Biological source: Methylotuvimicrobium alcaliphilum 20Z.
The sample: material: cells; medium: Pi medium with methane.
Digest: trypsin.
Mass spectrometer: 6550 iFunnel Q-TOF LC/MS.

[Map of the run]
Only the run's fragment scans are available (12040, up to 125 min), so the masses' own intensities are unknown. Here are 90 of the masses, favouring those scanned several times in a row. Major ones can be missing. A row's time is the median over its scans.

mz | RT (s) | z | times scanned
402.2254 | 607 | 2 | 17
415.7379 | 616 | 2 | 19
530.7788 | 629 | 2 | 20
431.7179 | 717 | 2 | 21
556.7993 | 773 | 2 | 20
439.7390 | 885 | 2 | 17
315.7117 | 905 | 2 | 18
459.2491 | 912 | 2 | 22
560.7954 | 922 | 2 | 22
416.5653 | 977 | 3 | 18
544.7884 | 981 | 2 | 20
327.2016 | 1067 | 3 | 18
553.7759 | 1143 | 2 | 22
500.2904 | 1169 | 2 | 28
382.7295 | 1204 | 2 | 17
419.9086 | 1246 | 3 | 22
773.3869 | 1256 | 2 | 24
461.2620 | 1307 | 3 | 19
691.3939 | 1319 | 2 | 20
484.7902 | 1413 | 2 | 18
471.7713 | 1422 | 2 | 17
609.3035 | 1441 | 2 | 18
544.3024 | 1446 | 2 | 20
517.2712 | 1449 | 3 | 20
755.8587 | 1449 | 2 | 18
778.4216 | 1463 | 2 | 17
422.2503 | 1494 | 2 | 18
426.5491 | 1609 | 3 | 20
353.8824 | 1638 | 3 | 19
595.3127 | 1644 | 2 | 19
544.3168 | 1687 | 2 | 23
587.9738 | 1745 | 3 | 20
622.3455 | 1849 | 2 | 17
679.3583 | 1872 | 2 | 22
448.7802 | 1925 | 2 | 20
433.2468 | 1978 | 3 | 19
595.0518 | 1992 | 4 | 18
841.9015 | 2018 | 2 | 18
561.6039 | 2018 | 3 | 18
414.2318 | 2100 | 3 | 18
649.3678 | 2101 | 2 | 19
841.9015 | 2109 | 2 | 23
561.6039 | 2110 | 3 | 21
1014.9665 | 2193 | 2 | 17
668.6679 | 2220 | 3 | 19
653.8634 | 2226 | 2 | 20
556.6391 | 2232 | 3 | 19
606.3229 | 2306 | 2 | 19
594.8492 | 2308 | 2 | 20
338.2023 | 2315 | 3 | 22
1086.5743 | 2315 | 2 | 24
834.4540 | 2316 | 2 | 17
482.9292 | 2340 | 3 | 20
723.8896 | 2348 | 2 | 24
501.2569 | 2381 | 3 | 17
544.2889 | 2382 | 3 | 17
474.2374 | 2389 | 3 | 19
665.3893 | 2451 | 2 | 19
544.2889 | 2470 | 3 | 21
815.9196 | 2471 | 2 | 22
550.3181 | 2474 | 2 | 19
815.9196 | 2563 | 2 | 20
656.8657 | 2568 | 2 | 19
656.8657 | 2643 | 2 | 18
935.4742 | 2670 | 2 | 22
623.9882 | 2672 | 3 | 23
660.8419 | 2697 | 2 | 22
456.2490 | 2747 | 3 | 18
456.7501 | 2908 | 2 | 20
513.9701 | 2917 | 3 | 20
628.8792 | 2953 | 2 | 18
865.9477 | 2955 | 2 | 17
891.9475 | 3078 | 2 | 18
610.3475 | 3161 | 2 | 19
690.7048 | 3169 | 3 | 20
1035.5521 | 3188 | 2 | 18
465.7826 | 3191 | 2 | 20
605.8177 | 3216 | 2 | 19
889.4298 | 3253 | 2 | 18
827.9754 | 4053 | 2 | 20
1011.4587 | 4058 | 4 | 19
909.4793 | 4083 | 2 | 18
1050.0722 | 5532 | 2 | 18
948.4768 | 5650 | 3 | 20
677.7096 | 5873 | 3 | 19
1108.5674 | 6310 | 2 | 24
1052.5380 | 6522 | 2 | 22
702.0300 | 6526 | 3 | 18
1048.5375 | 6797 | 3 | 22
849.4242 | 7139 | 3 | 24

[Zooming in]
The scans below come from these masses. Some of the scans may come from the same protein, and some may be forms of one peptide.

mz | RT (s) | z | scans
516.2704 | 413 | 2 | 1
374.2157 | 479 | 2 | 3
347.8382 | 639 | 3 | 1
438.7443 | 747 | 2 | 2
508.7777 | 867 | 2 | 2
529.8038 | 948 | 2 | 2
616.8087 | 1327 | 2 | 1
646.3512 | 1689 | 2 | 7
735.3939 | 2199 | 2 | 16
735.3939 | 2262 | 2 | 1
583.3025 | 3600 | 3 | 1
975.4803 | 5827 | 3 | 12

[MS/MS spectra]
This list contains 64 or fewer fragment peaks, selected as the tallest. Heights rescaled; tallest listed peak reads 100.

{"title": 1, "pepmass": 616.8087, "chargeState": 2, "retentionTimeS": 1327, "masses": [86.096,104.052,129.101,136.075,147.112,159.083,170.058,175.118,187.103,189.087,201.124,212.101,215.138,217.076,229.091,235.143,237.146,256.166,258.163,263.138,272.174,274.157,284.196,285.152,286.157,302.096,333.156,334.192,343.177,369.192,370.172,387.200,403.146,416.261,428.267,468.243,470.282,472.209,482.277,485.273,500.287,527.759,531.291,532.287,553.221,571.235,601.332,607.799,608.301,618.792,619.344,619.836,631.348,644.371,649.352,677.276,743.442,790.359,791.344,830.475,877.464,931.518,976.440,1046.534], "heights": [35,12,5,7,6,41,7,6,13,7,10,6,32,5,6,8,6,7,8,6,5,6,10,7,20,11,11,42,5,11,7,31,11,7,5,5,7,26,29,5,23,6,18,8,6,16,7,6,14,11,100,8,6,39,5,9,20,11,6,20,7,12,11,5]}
Peak identities: 175.118: y1, 416.261: y4, 531.291: y5, 644.371: y6, 743.442: y7, 830.475: y8, 931.518: y9, 1046.534: y10, 302.096: b3, 403.146: b4, 571.235: b6-H2O, 607.799: parent-H2O²⁺, 608.301: parent-NH3²⁺, 86.096: imm. L/I
Peptide: DADTSVIDAVAR
Conf.: very strong, 99%
From: TIGR02647 family protein (MEALZ_3069, G4T2K6)

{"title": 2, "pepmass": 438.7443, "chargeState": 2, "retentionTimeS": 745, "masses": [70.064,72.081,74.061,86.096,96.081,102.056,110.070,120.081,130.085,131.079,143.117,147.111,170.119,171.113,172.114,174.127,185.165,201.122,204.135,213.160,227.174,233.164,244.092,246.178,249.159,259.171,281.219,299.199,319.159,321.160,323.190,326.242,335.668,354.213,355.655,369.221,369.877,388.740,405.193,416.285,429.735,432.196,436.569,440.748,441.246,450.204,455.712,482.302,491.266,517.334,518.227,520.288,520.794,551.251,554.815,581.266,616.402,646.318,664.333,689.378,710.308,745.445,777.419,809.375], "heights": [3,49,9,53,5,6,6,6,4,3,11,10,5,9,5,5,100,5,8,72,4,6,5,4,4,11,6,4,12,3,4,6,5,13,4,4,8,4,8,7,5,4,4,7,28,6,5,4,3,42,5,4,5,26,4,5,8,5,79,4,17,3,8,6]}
Peak identities: 147.111: y1, 204.135: y2, 319.159: y3, 450.204: y4, 551.251: y5, 664.333: y6, 777.419: y7, 213.160: b2, 326.242: b3, 130.085: y1-NH3, 646.318: y6-H2O, 185.165: a2, 429.735: parent-H2O²⁺, 227.174: int(II), 72.081: imm. V, 74.061: imm. T, 86.096: imm. L/I
Peptide: VIITMN(+0.98)GK
Conf.: very strong, 98%
From: Cyanate hydratase (cynS, G4SVJ5)

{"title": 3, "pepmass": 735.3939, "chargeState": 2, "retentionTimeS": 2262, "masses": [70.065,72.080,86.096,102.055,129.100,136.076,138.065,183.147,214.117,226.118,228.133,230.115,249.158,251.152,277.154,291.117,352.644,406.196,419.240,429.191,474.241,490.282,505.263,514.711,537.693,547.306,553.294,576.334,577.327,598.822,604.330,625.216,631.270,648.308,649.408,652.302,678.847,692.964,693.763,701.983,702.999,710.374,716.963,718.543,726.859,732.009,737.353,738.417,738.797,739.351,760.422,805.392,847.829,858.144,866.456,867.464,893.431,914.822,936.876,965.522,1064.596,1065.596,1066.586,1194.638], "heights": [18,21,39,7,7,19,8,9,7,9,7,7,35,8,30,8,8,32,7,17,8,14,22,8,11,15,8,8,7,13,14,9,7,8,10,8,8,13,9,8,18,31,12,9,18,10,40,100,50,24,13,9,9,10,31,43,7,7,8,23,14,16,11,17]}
Peak identities: 490.282: y4, 547.306: y5, 710.374: y6, 866.456: y8, 965.522: y9, 1064.596: y10, 678.847: y12²⁺, 277.154: b2, 406.196: b3, 505.263: b4, 604.330: b5, 760.422: b7, 129.100: y1-H2O, 249.158: a2, 576.334: a5, 72.080: imm. V, 86.096: imm. L/I, 102.055: imm. E, 136.076: imm. Y, 1065.596: y10+i
Peptide: LYEVVGVYGETLK
Conf.: very strong, 99%
From: Cyanate hydratase (cynS, G4SVJ5)

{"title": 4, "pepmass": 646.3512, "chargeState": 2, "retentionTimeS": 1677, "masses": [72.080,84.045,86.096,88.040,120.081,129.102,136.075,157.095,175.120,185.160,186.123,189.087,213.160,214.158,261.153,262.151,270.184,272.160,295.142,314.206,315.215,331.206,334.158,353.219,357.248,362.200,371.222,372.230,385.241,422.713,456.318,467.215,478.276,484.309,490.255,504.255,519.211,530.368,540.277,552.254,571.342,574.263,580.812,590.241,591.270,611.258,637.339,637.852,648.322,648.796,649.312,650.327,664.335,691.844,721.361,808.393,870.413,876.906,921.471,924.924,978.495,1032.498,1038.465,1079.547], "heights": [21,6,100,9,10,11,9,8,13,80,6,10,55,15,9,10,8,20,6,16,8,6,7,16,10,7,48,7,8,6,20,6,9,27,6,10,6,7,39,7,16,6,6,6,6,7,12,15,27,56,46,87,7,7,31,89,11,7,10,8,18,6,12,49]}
Peak identities: 175.120: y1, 331.206: y3, 478.276: y4, 664.335: y6, 721.361: y7, 808.393: y8, 921.471: y9, 978.495: y10, 1079.547: y11, 540.277: y11²⁺, 213.160: b2, 314.206: b3, 371.222: b4, 484.309: b5, 571.342: b6, 353.219: b4-H2O, 456.318: a5, 637.339: parent-H2O²⁺, 637.852: parent-NH3²⁺, 129.102: int(GV-CO), 157.095: int(GV), 272.160: int(ITG), 385.241: int(ITGI), 72.080: imm. V, 84.045: imm. E-H2O, 86.096: imm. L/I, 120.081: imm. F
Peptide: VITGISGGEFGVR
Conf.: very strong, 99%
From: Dehydrogenase xoxF (xoxF, G4SV61)

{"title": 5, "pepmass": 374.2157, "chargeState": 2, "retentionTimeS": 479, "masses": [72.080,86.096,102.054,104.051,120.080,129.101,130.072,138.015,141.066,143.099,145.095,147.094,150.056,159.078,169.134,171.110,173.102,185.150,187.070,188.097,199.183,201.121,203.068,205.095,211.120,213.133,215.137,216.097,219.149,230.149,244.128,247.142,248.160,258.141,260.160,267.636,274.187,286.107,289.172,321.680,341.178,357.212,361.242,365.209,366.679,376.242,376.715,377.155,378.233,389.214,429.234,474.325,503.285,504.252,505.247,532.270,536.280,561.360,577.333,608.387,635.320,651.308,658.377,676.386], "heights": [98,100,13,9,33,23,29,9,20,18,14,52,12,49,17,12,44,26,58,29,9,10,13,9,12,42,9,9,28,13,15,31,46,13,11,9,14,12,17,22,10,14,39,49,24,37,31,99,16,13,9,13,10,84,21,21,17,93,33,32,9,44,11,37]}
Peak identities: 248.160: y2, 361.242: y3, 474.325: y4, 561.360: y5, 676.386: y6, 187.070: b2, 129.101: y1-H2O, 230.149: y2-H2O, 658.377: y6-H2O, 159.078: a2, 365.209: parent-H2O²⁺, 429.234: int(DSLL), 86.096: imm. L/I
Peptide: ADSLLTK
Conf.: very strong, 99%
From: Cyanate hydratase (cynS, G4SVJ5)

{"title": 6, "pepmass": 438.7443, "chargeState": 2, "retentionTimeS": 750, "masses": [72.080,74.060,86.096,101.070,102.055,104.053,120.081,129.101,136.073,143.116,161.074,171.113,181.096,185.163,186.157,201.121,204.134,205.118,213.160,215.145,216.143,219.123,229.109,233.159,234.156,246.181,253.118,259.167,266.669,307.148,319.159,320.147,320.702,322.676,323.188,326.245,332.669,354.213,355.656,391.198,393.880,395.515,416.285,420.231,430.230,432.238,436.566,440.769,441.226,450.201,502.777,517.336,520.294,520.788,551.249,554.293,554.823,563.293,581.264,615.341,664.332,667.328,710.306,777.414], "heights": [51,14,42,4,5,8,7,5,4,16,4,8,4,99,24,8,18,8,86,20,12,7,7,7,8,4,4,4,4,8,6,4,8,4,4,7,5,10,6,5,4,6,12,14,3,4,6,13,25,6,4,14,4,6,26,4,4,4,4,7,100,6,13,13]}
Same precursor as scan 2 and at about the same time. The peaks in common include scan 2's b2, b3, y2, y3, y4, y5, y6 and y7.
Peak identities: 204.134: y2, 319.159: y3, 450.201: y4, 551.249: y5, 664.332: y6, 332.669: y6²⁺, 777.414: y7, 213.160: b2, 326.245: b3, 129.101: y1-H2O, 185.163: a2, 430.230: parent-NH3²⁺, 72.080: imm. V, 74.060: imm. T, 86.096: imm. L/I, 104.053: imm. M
Peptide: VIITMN(+0.98)GK
Conf.: very strong, 98%
From: Cyanate hydratase (cynS, G4SVJ5)

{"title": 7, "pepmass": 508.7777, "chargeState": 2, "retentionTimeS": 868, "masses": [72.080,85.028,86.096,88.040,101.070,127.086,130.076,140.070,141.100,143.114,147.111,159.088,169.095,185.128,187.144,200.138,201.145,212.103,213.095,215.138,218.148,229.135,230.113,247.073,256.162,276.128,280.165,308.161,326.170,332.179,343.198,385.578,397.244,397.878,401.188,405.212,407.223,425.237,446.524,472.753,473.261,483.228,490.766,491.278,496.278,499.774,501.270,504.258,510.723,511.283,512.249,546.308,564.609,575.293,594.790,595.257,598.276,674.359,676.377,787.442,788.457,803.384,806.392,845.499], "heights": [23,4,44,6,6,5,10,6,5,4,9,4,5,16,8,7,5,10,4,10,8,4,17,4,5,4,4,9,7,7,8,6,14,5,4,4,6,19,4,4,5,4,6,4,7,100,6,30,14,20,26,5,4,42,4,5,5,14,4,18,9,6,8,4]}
Peak identities: 147.111: y1, 504.258: y4, 575.293: y5, 674.359: y6, 787.442: y7, 230.113: b2, 343.198: b3, 212.103: b2-H2O, 326.170: b3-NH3, 425.237: b4-NH3, 496.278: b5-NH3, 101.070: a1, 499.774: parent-H2O²⁺, 187.144: int(TL-CO), 215.138: int(TL), 72.080: imm. V, 86.096: imm. L/I
Peptide: QTLVAGNWK
Conf.: very strong, 99%
From: Triosephosphate isomerase (tpiA, G4T1R5)

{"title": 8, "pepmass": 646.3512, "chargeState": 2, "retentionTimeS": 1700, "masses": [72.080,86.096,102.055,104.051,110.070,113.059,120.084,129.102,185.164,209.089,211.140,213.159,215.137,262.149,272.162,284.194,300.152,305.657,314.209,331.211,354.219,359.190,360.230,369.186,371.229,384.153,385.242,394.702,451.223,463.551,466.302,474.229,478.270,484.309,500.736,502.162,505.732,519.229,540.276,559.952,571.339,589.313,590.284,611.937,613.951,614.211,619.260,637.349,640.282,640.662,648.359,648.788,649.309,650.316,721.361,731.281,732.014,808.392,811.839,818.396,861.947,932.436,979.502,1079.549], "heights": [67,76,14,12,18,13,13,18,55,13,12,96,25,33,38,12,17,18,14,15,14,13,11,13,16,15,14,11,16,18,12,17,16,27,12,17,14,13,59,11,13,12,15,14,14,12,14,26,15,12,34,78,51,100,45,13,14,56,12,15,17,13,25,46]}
Same precursor as scan 4 and at about the same time. Shared peaks include that scan's b5, b6, y3, y4, y7, y8, y11 and y11²⁺.
Peak identities: 331.211: y3, 478.270: y4, 721.361: y7, 808.392: y8, 1079.549: y11, 540.276: y11²⁺, 213.159: b2, 314.209: b3, 371.229: b4, 484.309: b5, 571.339: b6, 589.313: y5-H2O, 590.284: y5-NH3, 466.302: b5-H2O, 185.164: a2, 637.349: parent-H2O²⁺, 215.137: int(IT), 272.162: int(ITG), 359.190: int(TGIS), 385.242: int(ITGI), 72.080: imm. V, 86.096: imm. L/I, 102.055: imm. E
Peptide: VITGISGGEFGVR
Conf.: very strong, 99%
From: Dehydrogenase xoxF (xoxF, G4SV61)

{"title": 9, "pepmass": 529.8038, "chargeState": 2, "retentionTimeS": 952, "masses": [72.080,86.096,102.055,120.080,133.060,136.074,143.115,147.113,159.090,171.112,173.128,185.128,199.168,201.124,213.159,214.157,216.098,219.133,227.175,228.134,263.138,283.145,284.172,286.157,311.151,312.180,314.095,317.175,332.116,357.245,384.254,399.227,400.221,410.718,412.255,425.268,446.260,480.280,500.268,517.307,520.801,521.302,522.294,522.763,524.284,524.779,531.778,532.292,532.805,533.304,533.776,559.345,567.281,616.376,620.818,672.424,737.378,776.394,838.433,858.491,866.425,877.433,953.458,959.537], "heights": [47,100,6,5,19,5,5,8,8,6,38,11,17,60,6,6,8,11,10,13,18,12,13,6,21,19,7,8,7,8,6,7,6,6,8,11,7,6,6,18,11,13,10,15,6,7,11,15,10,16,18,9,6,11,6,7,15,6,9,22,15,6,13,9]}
Peak identities: 147.113: y1, 446.260: y4, 559.345: y5, 672.424: y6, 858.491: y8, 959.537: y9, 480.280: y9²⁺, 201.124: b2, 500.268: b5, 173.128: a2, 520.801: parent-H2O²⁺, 521.302: parent-NH3²⁺, 171.112: int(VA), 213.159: int(LV), 227.175: int(LL), 72.080: imm. V, 86.096: imm. L/I, 102.055: imm. E
Peptide: VTGELLVAEK
Conf.: very strong, 99%
From: Dehydrogenase xoxF (xoxF, G4SV61)

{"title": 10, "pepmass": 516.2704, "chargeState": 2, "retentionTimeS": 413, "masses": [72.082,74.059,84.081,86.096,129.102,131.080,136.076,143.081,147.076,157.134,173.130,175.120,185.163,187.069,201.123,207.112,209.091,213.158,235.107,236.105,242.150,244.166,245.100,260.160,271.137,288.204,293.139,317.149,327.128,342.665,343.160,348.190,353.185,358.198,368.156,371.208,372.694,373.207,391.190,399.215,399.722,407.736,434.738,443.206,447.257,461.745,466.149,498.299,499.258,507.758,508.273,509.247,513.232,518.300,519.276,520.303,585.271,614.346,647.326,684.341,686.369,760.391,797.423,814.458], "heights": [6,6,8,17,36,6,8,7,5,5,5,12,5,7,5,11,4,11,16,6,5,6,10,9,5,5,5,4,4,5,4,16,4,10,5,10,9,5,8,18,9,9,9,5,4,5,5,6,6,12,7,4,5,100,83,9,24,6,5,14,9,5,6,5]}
Peak identities: 175.120: y1, 391.190: y3, 585.271: y5, 293.139: y5²⁺, 684.341: y6, 797.423: y7, 399.215: y7²⁺, 434.738: y8²⁺, 235.107: b2, 348.190: b3, 447.257: b4, 207.112: a2, 507.758: parent-NH3²⁺, 72.082: imm. V, 86.096: imm. L/I, 136.076: imm. Y
Peptide: YAIVGHSER
Conf.: strong, 90%
From: Triosephosphate isomerase (tpiA, G4T1R5)

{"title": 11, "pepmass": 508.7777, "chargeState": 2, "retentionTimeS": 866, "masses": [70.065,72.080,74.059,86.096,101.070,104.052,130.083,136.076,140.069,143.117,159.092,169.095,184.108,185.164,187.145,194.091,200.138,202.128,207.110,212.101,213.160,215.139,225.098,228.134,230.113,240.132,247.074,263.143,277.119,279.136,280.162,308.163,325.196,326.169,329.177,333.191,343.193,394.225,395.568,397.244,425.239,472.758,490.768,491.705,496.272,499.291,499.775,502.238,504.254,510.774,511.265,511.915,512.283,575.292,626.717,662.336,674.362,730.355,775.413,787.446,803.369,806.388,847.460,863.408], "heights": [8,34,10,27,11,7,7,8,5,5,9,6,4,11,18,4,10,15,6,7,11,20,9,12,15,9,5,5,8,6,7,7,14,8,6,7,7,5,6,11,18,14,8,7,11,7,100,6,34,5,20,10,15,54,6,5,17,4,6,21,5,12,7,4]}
The same precursor as scan 7 and at about the same time. Recurring here: that scan's b2, b3, y4, y5, y6 and y7.
Peak identities: 333.191: y2, 504.254: y4, 575.292: y5, 674.362: y6, 787.446: y7, 394.225: y7²⁺, 230.113: b2, 343.193: b3, 212.101: b2-H2O, 326.169: b3-NH3, 425.239: b4-NH3, 496.272: b5-NH3, 101.070: a1, 499.775: parent-H2O²⁺, 185.164: int(LV-CO), 187.145: int(TL-CO), 213.160: int(LV), 215.139: int(TL), 228.134: int(VAG), 72.080: imm. V, 74.059: imm. T, 86.096: imm. L/I, 159.092: imm. W
Peptide: QTLVAGNWK
Conf.: very strong, 99%
From: Triosephosphate isomerase (tpiA, G4T1R5)

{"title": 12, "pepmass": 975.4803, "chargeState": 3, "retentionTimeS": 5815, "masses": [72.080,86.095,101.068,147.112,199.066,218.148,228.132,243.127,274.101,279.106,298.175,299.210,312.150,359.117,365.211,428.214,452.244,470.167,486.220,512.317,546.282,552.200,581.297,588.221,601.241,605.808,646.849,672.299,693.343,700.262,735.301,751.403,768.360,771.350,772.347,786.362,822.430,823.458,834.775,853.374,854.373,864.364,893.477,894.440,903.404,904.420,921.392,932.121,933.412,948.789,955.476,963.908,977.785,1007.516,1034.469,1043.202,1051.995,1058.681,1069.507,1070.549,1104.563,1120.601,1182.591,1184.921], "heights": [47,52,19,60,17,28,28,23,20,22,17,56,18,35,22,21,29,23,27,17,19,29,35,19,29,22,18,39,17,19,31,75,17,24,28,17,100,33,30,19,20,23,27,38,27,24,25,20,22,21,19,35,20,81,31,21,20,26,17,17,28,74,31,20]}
Peak identities: 147.112: y1, 218.148: y2, 365.211: y3, 452.244: y4, 581.297: y5, 751.403: y7, 822.430: y8, 893.477: y9, 1007.516: y10, 1120.601: y11, 894.440: y25³⁺, 359.117: b3, 588.221: b5, 735.301: b6, 921.392: b8, 1034.469: b9, 228.132: int(LN), 428.214: int(QLDA), 486.220: int(IDEQ), 72.080: imm. V, 86.095: imm. L/I
Peptide: ENDQTFSVIDEQLDAVLNAAGIESFAK
Conf.: strong, 90%
From: Triosephosphate isomerase (tpiA, G4T1R5)

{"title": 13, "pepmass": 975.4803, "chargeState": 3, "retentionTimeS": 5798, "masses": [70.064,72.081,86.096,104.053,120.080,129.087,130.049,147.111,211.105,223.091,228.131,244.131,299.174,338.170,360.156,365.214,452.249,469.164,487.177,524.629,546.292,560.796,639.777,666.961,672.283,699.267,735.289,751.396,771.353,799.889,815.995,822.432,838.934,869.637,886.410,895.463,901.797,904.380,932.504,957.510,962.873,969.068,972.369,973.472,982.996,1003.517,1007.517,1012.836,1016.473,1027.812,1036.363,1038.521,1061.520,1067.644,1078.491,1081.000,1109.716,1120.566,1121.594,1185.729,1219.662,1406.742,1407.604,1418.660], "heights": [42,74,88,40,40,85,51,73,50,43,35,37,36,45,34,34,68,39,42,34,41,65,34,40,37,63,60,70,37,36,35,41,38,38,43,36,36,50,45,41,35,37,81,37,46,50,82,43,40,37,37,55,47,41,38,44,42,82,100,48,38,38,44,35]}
Same precursor as scan 12 and at about the same time. Recurring here: scan 12's b6, y1, y3, y4, y7, y8 and y10.
Peak identities: 147.111: y1, 365.214: y3, 452.249: y4, 751.396: y7, 822.432: y8, 1007.517: y10, 560.796: y11²⁺, 1219.662: y12, 487.177: b4, 735.289: b6, 469.164: b4-H2O, 1016.473: b9-H2O, 72.081: imm. V, 86.096: imm. L/I, 120.080: imm. F
Peptide: ENDQTFSVIDEQLDAVLNAAGIESFAK
Conf.: strong, 90%
From: Triosephosphate isomerase (tpiA, G4T1R5)

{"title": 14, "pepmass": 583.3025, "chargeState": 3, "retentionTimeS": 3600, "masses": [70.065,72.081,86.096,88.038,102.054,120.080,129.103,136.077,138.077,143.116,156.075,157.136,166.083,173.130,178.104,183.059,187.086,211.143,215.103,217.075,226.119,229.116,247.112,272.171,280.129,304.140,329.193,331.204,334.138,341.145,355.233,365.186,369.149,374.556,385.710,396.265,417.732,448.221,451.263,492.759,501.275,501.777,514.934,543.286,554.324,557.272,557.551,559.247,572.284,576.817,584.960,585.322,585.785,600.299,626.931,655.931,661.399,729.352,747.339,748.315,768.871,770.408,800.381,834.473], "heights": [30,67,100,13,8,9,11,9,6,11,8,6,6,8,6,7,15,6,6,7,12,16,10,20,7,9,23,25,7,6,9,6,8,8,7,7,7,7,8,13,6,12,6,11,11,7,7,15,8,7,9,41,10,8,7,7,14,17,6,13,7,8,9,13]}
Peak identities: none
Peptide: no peptide assigned

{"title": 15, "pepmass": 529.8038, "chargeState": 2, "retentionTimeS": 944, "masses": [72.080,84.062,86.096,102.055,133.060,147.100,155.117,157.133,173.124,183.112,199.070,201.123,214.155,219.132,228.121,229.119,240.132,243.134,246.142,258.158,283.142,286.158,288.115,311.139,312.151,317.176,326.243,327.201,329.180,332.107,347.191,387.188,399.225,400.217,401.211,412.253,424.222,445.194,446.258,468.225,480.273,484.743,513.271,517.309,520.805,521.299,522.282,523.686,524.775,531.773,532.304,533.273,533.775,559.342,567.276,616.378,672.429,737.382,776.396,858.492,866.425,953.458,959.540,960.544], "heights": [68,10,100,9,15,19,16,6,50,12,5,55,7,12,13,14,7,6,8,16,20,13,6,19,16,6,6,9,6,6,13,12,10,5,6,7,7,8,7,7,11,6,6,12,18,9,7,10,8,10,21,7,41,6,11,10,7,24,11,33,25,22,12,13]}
Same precursor as scan 9 and at about the same time. Shared peaks include that scan's b2, y4, y5, y6, y8, y9 and y9²⁺.
Peak identities: 347.191: y3, 446.258: y4, 559.342: y5, 672.429: y6, 858.492: y8, 959.540: y9, 480.273: y9²⁺, 201.123: b2, 387.188: b4, 329.180: y3-H2O, 183.112: b2-H2O, 240.132: b3-H2O, 520.805: parent-H2O²⁺, 521.299: parent-NH3²⁺, 326.243: int(LLV), 72.080: imm. V, 86.096: imm. L/I, 102.055: imm. E, 960.544: y9+i
Peptide: VTGELLVAEK
Conf.: very strong, 99%
From: Dehydrogenase xoxF (xoxF, G4SV61)
Probable co-eluting peptide: DSELVGVVSR/2 at m/z 530.78, with 332.107: b3, 445.194: b4, 517.309: y5, 616.378: y6

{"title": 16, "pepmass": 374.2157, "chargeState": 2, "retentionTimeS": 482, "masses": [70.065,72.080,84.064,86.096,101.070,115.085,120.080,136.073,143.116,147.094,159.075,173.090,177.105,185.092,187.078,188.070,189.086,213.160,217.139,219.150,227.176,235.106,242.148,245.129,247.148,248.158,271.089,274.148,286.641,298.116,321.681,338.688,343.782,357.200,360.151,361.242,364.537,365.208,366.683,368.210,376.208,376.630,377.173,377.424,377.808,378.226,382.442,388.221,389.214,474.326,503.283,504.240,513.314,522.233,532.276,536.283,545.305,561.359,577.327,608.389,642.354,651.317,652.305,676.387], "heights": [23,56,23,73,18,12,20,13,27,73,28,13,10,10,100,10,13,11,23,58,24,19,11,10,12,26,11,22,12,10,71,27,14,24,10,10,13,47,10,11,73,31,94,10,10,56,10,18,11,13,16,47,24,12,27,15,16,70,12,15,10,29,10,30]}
The same precursor as scan 5 and at about the same time. The peaks in common include that scan's y2, y3, y4, y5 and y6.
Peak identities: 248.158: y2, 361.242: y3, 474.326: y4, 561.359: y5, 676.387: y6, 159.075: a2, 365.208: parent-H2O²⁺, 86.096: imm. L/I
Peptide: ADSLLTK
Conf.: very strong, 99%
From: Cyanate hydratase (cynS, G4SVJ5)

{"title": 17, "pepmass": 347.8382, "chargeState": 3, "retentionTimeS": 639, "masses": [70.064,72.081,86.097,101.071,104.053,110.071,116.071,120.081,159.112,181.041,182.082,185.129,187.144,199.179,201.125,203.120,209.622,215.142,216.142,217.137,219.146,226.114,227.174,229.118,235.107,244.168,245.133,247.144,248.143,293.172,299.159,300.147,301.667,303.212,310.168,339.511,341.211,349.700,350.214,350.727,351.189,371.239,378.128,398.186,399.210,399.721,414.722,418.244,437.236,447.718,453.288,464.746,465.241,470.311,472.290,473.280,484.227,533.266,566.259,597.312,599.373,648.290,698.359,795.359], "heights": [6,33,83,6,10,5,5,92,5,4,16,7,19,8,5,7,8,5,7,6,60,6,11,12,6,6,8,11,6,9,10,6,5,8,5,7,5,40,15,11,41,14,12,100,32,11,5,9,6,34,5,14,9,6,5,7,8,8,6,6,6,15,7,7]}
Peak identities: 303.212: y2, 418.244: y3, 209.622: y3²⁺, 533.266: y4, 648.290: y5, 795.359: y6, 398.186: y6²⁺, 447.718: y7²⁺, 247.144: b2, 219.146: a2, 378.128: int(FDD), 72.081: imm. V, 120.081: imm. F
Peptide: FVFDDDKR
Conf.: very strong, 99%
From: Glucose-1-phosphate adenylyltransferase (glgC, G4SVT3)

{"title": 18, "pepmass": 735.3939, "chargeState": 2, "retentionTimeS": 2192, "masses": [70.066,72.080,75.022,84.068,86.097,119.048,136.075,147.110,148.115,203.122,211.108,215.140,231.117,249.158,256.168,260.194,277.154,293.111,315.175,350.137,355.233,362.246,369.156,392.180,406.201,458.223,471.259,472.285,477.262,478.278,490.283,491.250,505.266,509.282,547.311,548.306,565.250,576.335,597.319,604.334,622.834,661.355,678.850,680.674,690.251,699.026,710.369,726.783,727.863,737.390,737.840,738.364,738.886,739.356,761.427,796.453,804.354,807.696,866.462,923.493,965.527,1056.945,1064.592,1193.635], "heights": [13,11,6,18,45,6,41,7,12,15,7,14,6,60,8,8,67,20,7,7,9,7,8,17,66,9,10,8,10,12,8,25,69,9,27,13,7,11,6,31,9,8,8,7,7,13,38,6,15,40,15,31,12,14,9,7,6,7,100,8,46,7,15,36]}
The same precursor as scan 3. Recurring here: that scan's b5, y4, y5, y6, y8, y9, y10 and y12²⁺.
Peak identities: 147.110: y1, 260.194: y2, 490.283: y4, 547.311: y5, 710.369: y6, 866.462: y8, 965.527: y9, 1064.592: y10, 1193.635: y11, 597.319: y11²⁺, 678.850: y12²⁺, 277.154: b2, 406.201: b3, 505.266: b4, 604.334: b5, 661.355: b6, 923.493: b8, 472.285: y4-H2O, 249.158: a2, 576.335: a5, 215.140: int(TL), 293.111: int(YE), 355.233: int(VVGV), 392.180: int(YEV), 491.250: int(YEVV), 72.080: imm. V, 86.097: imm. L/I, 136.075: imm. Y
Peptide: LYEVVGVYGETLK
Conf.: very strong, 99%
From: Cyanate hydratase (cynS, G4SVJ5)

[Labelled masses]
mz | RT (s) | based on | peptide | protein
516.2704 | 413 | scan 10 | YAIVGHSER | tpiA
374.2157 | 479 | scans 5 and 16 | ADSLLTK | cynS
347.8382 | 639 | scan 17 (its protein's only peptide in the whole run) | FVFDDDKR | glgC (rests on one peptide)
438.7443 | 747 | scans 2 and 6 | VIITMN(+0.98)GK | cynS
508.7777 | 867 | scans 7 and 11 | QTLVAGNWK | tpiA
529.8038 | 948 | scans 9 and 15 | VTGELLVAEK | xoxF
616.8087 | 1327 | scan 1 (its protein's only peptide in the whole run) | DADTSVIDAVAR | TIGR02647 family protein (G4T2K6) (rests on one peptide)
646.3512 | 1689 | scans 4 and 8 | VITGISGGEFGVR | xoxF
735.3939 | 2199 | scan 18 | LYEVVGVYGETLK | cynS
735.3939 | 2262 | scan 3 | LYEVVGVYGETLK | cynS
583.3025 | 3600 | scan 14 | not assigned | -
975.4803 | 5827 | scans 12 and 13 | ENDQTFSVIDEQLDAVLNAAGIESFAK | tpiA

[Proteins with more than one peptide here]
- Scans 2, 3, 5, 6, 16 and 18: 3 peptides of Cyanate hydratase (cynS, G4SVJ5). These scans cover residues 10-16, 101-113 and 145-152 of its 159 residues.
- Scans 4, 8, 9 and 15: 2 peptides of Dehydrogenase xoxF (xoxF, G4SV61). These scans cover residues 189-201 and 364-373 of its 617 residues.
- Scans 7, 10, 11, 12 and 13: 3 peptides of Triosephosphate isomerase (tpiA, G4T1R5). These scans cover residues 3-11, 89-97 and 134-160 of its 249 residues.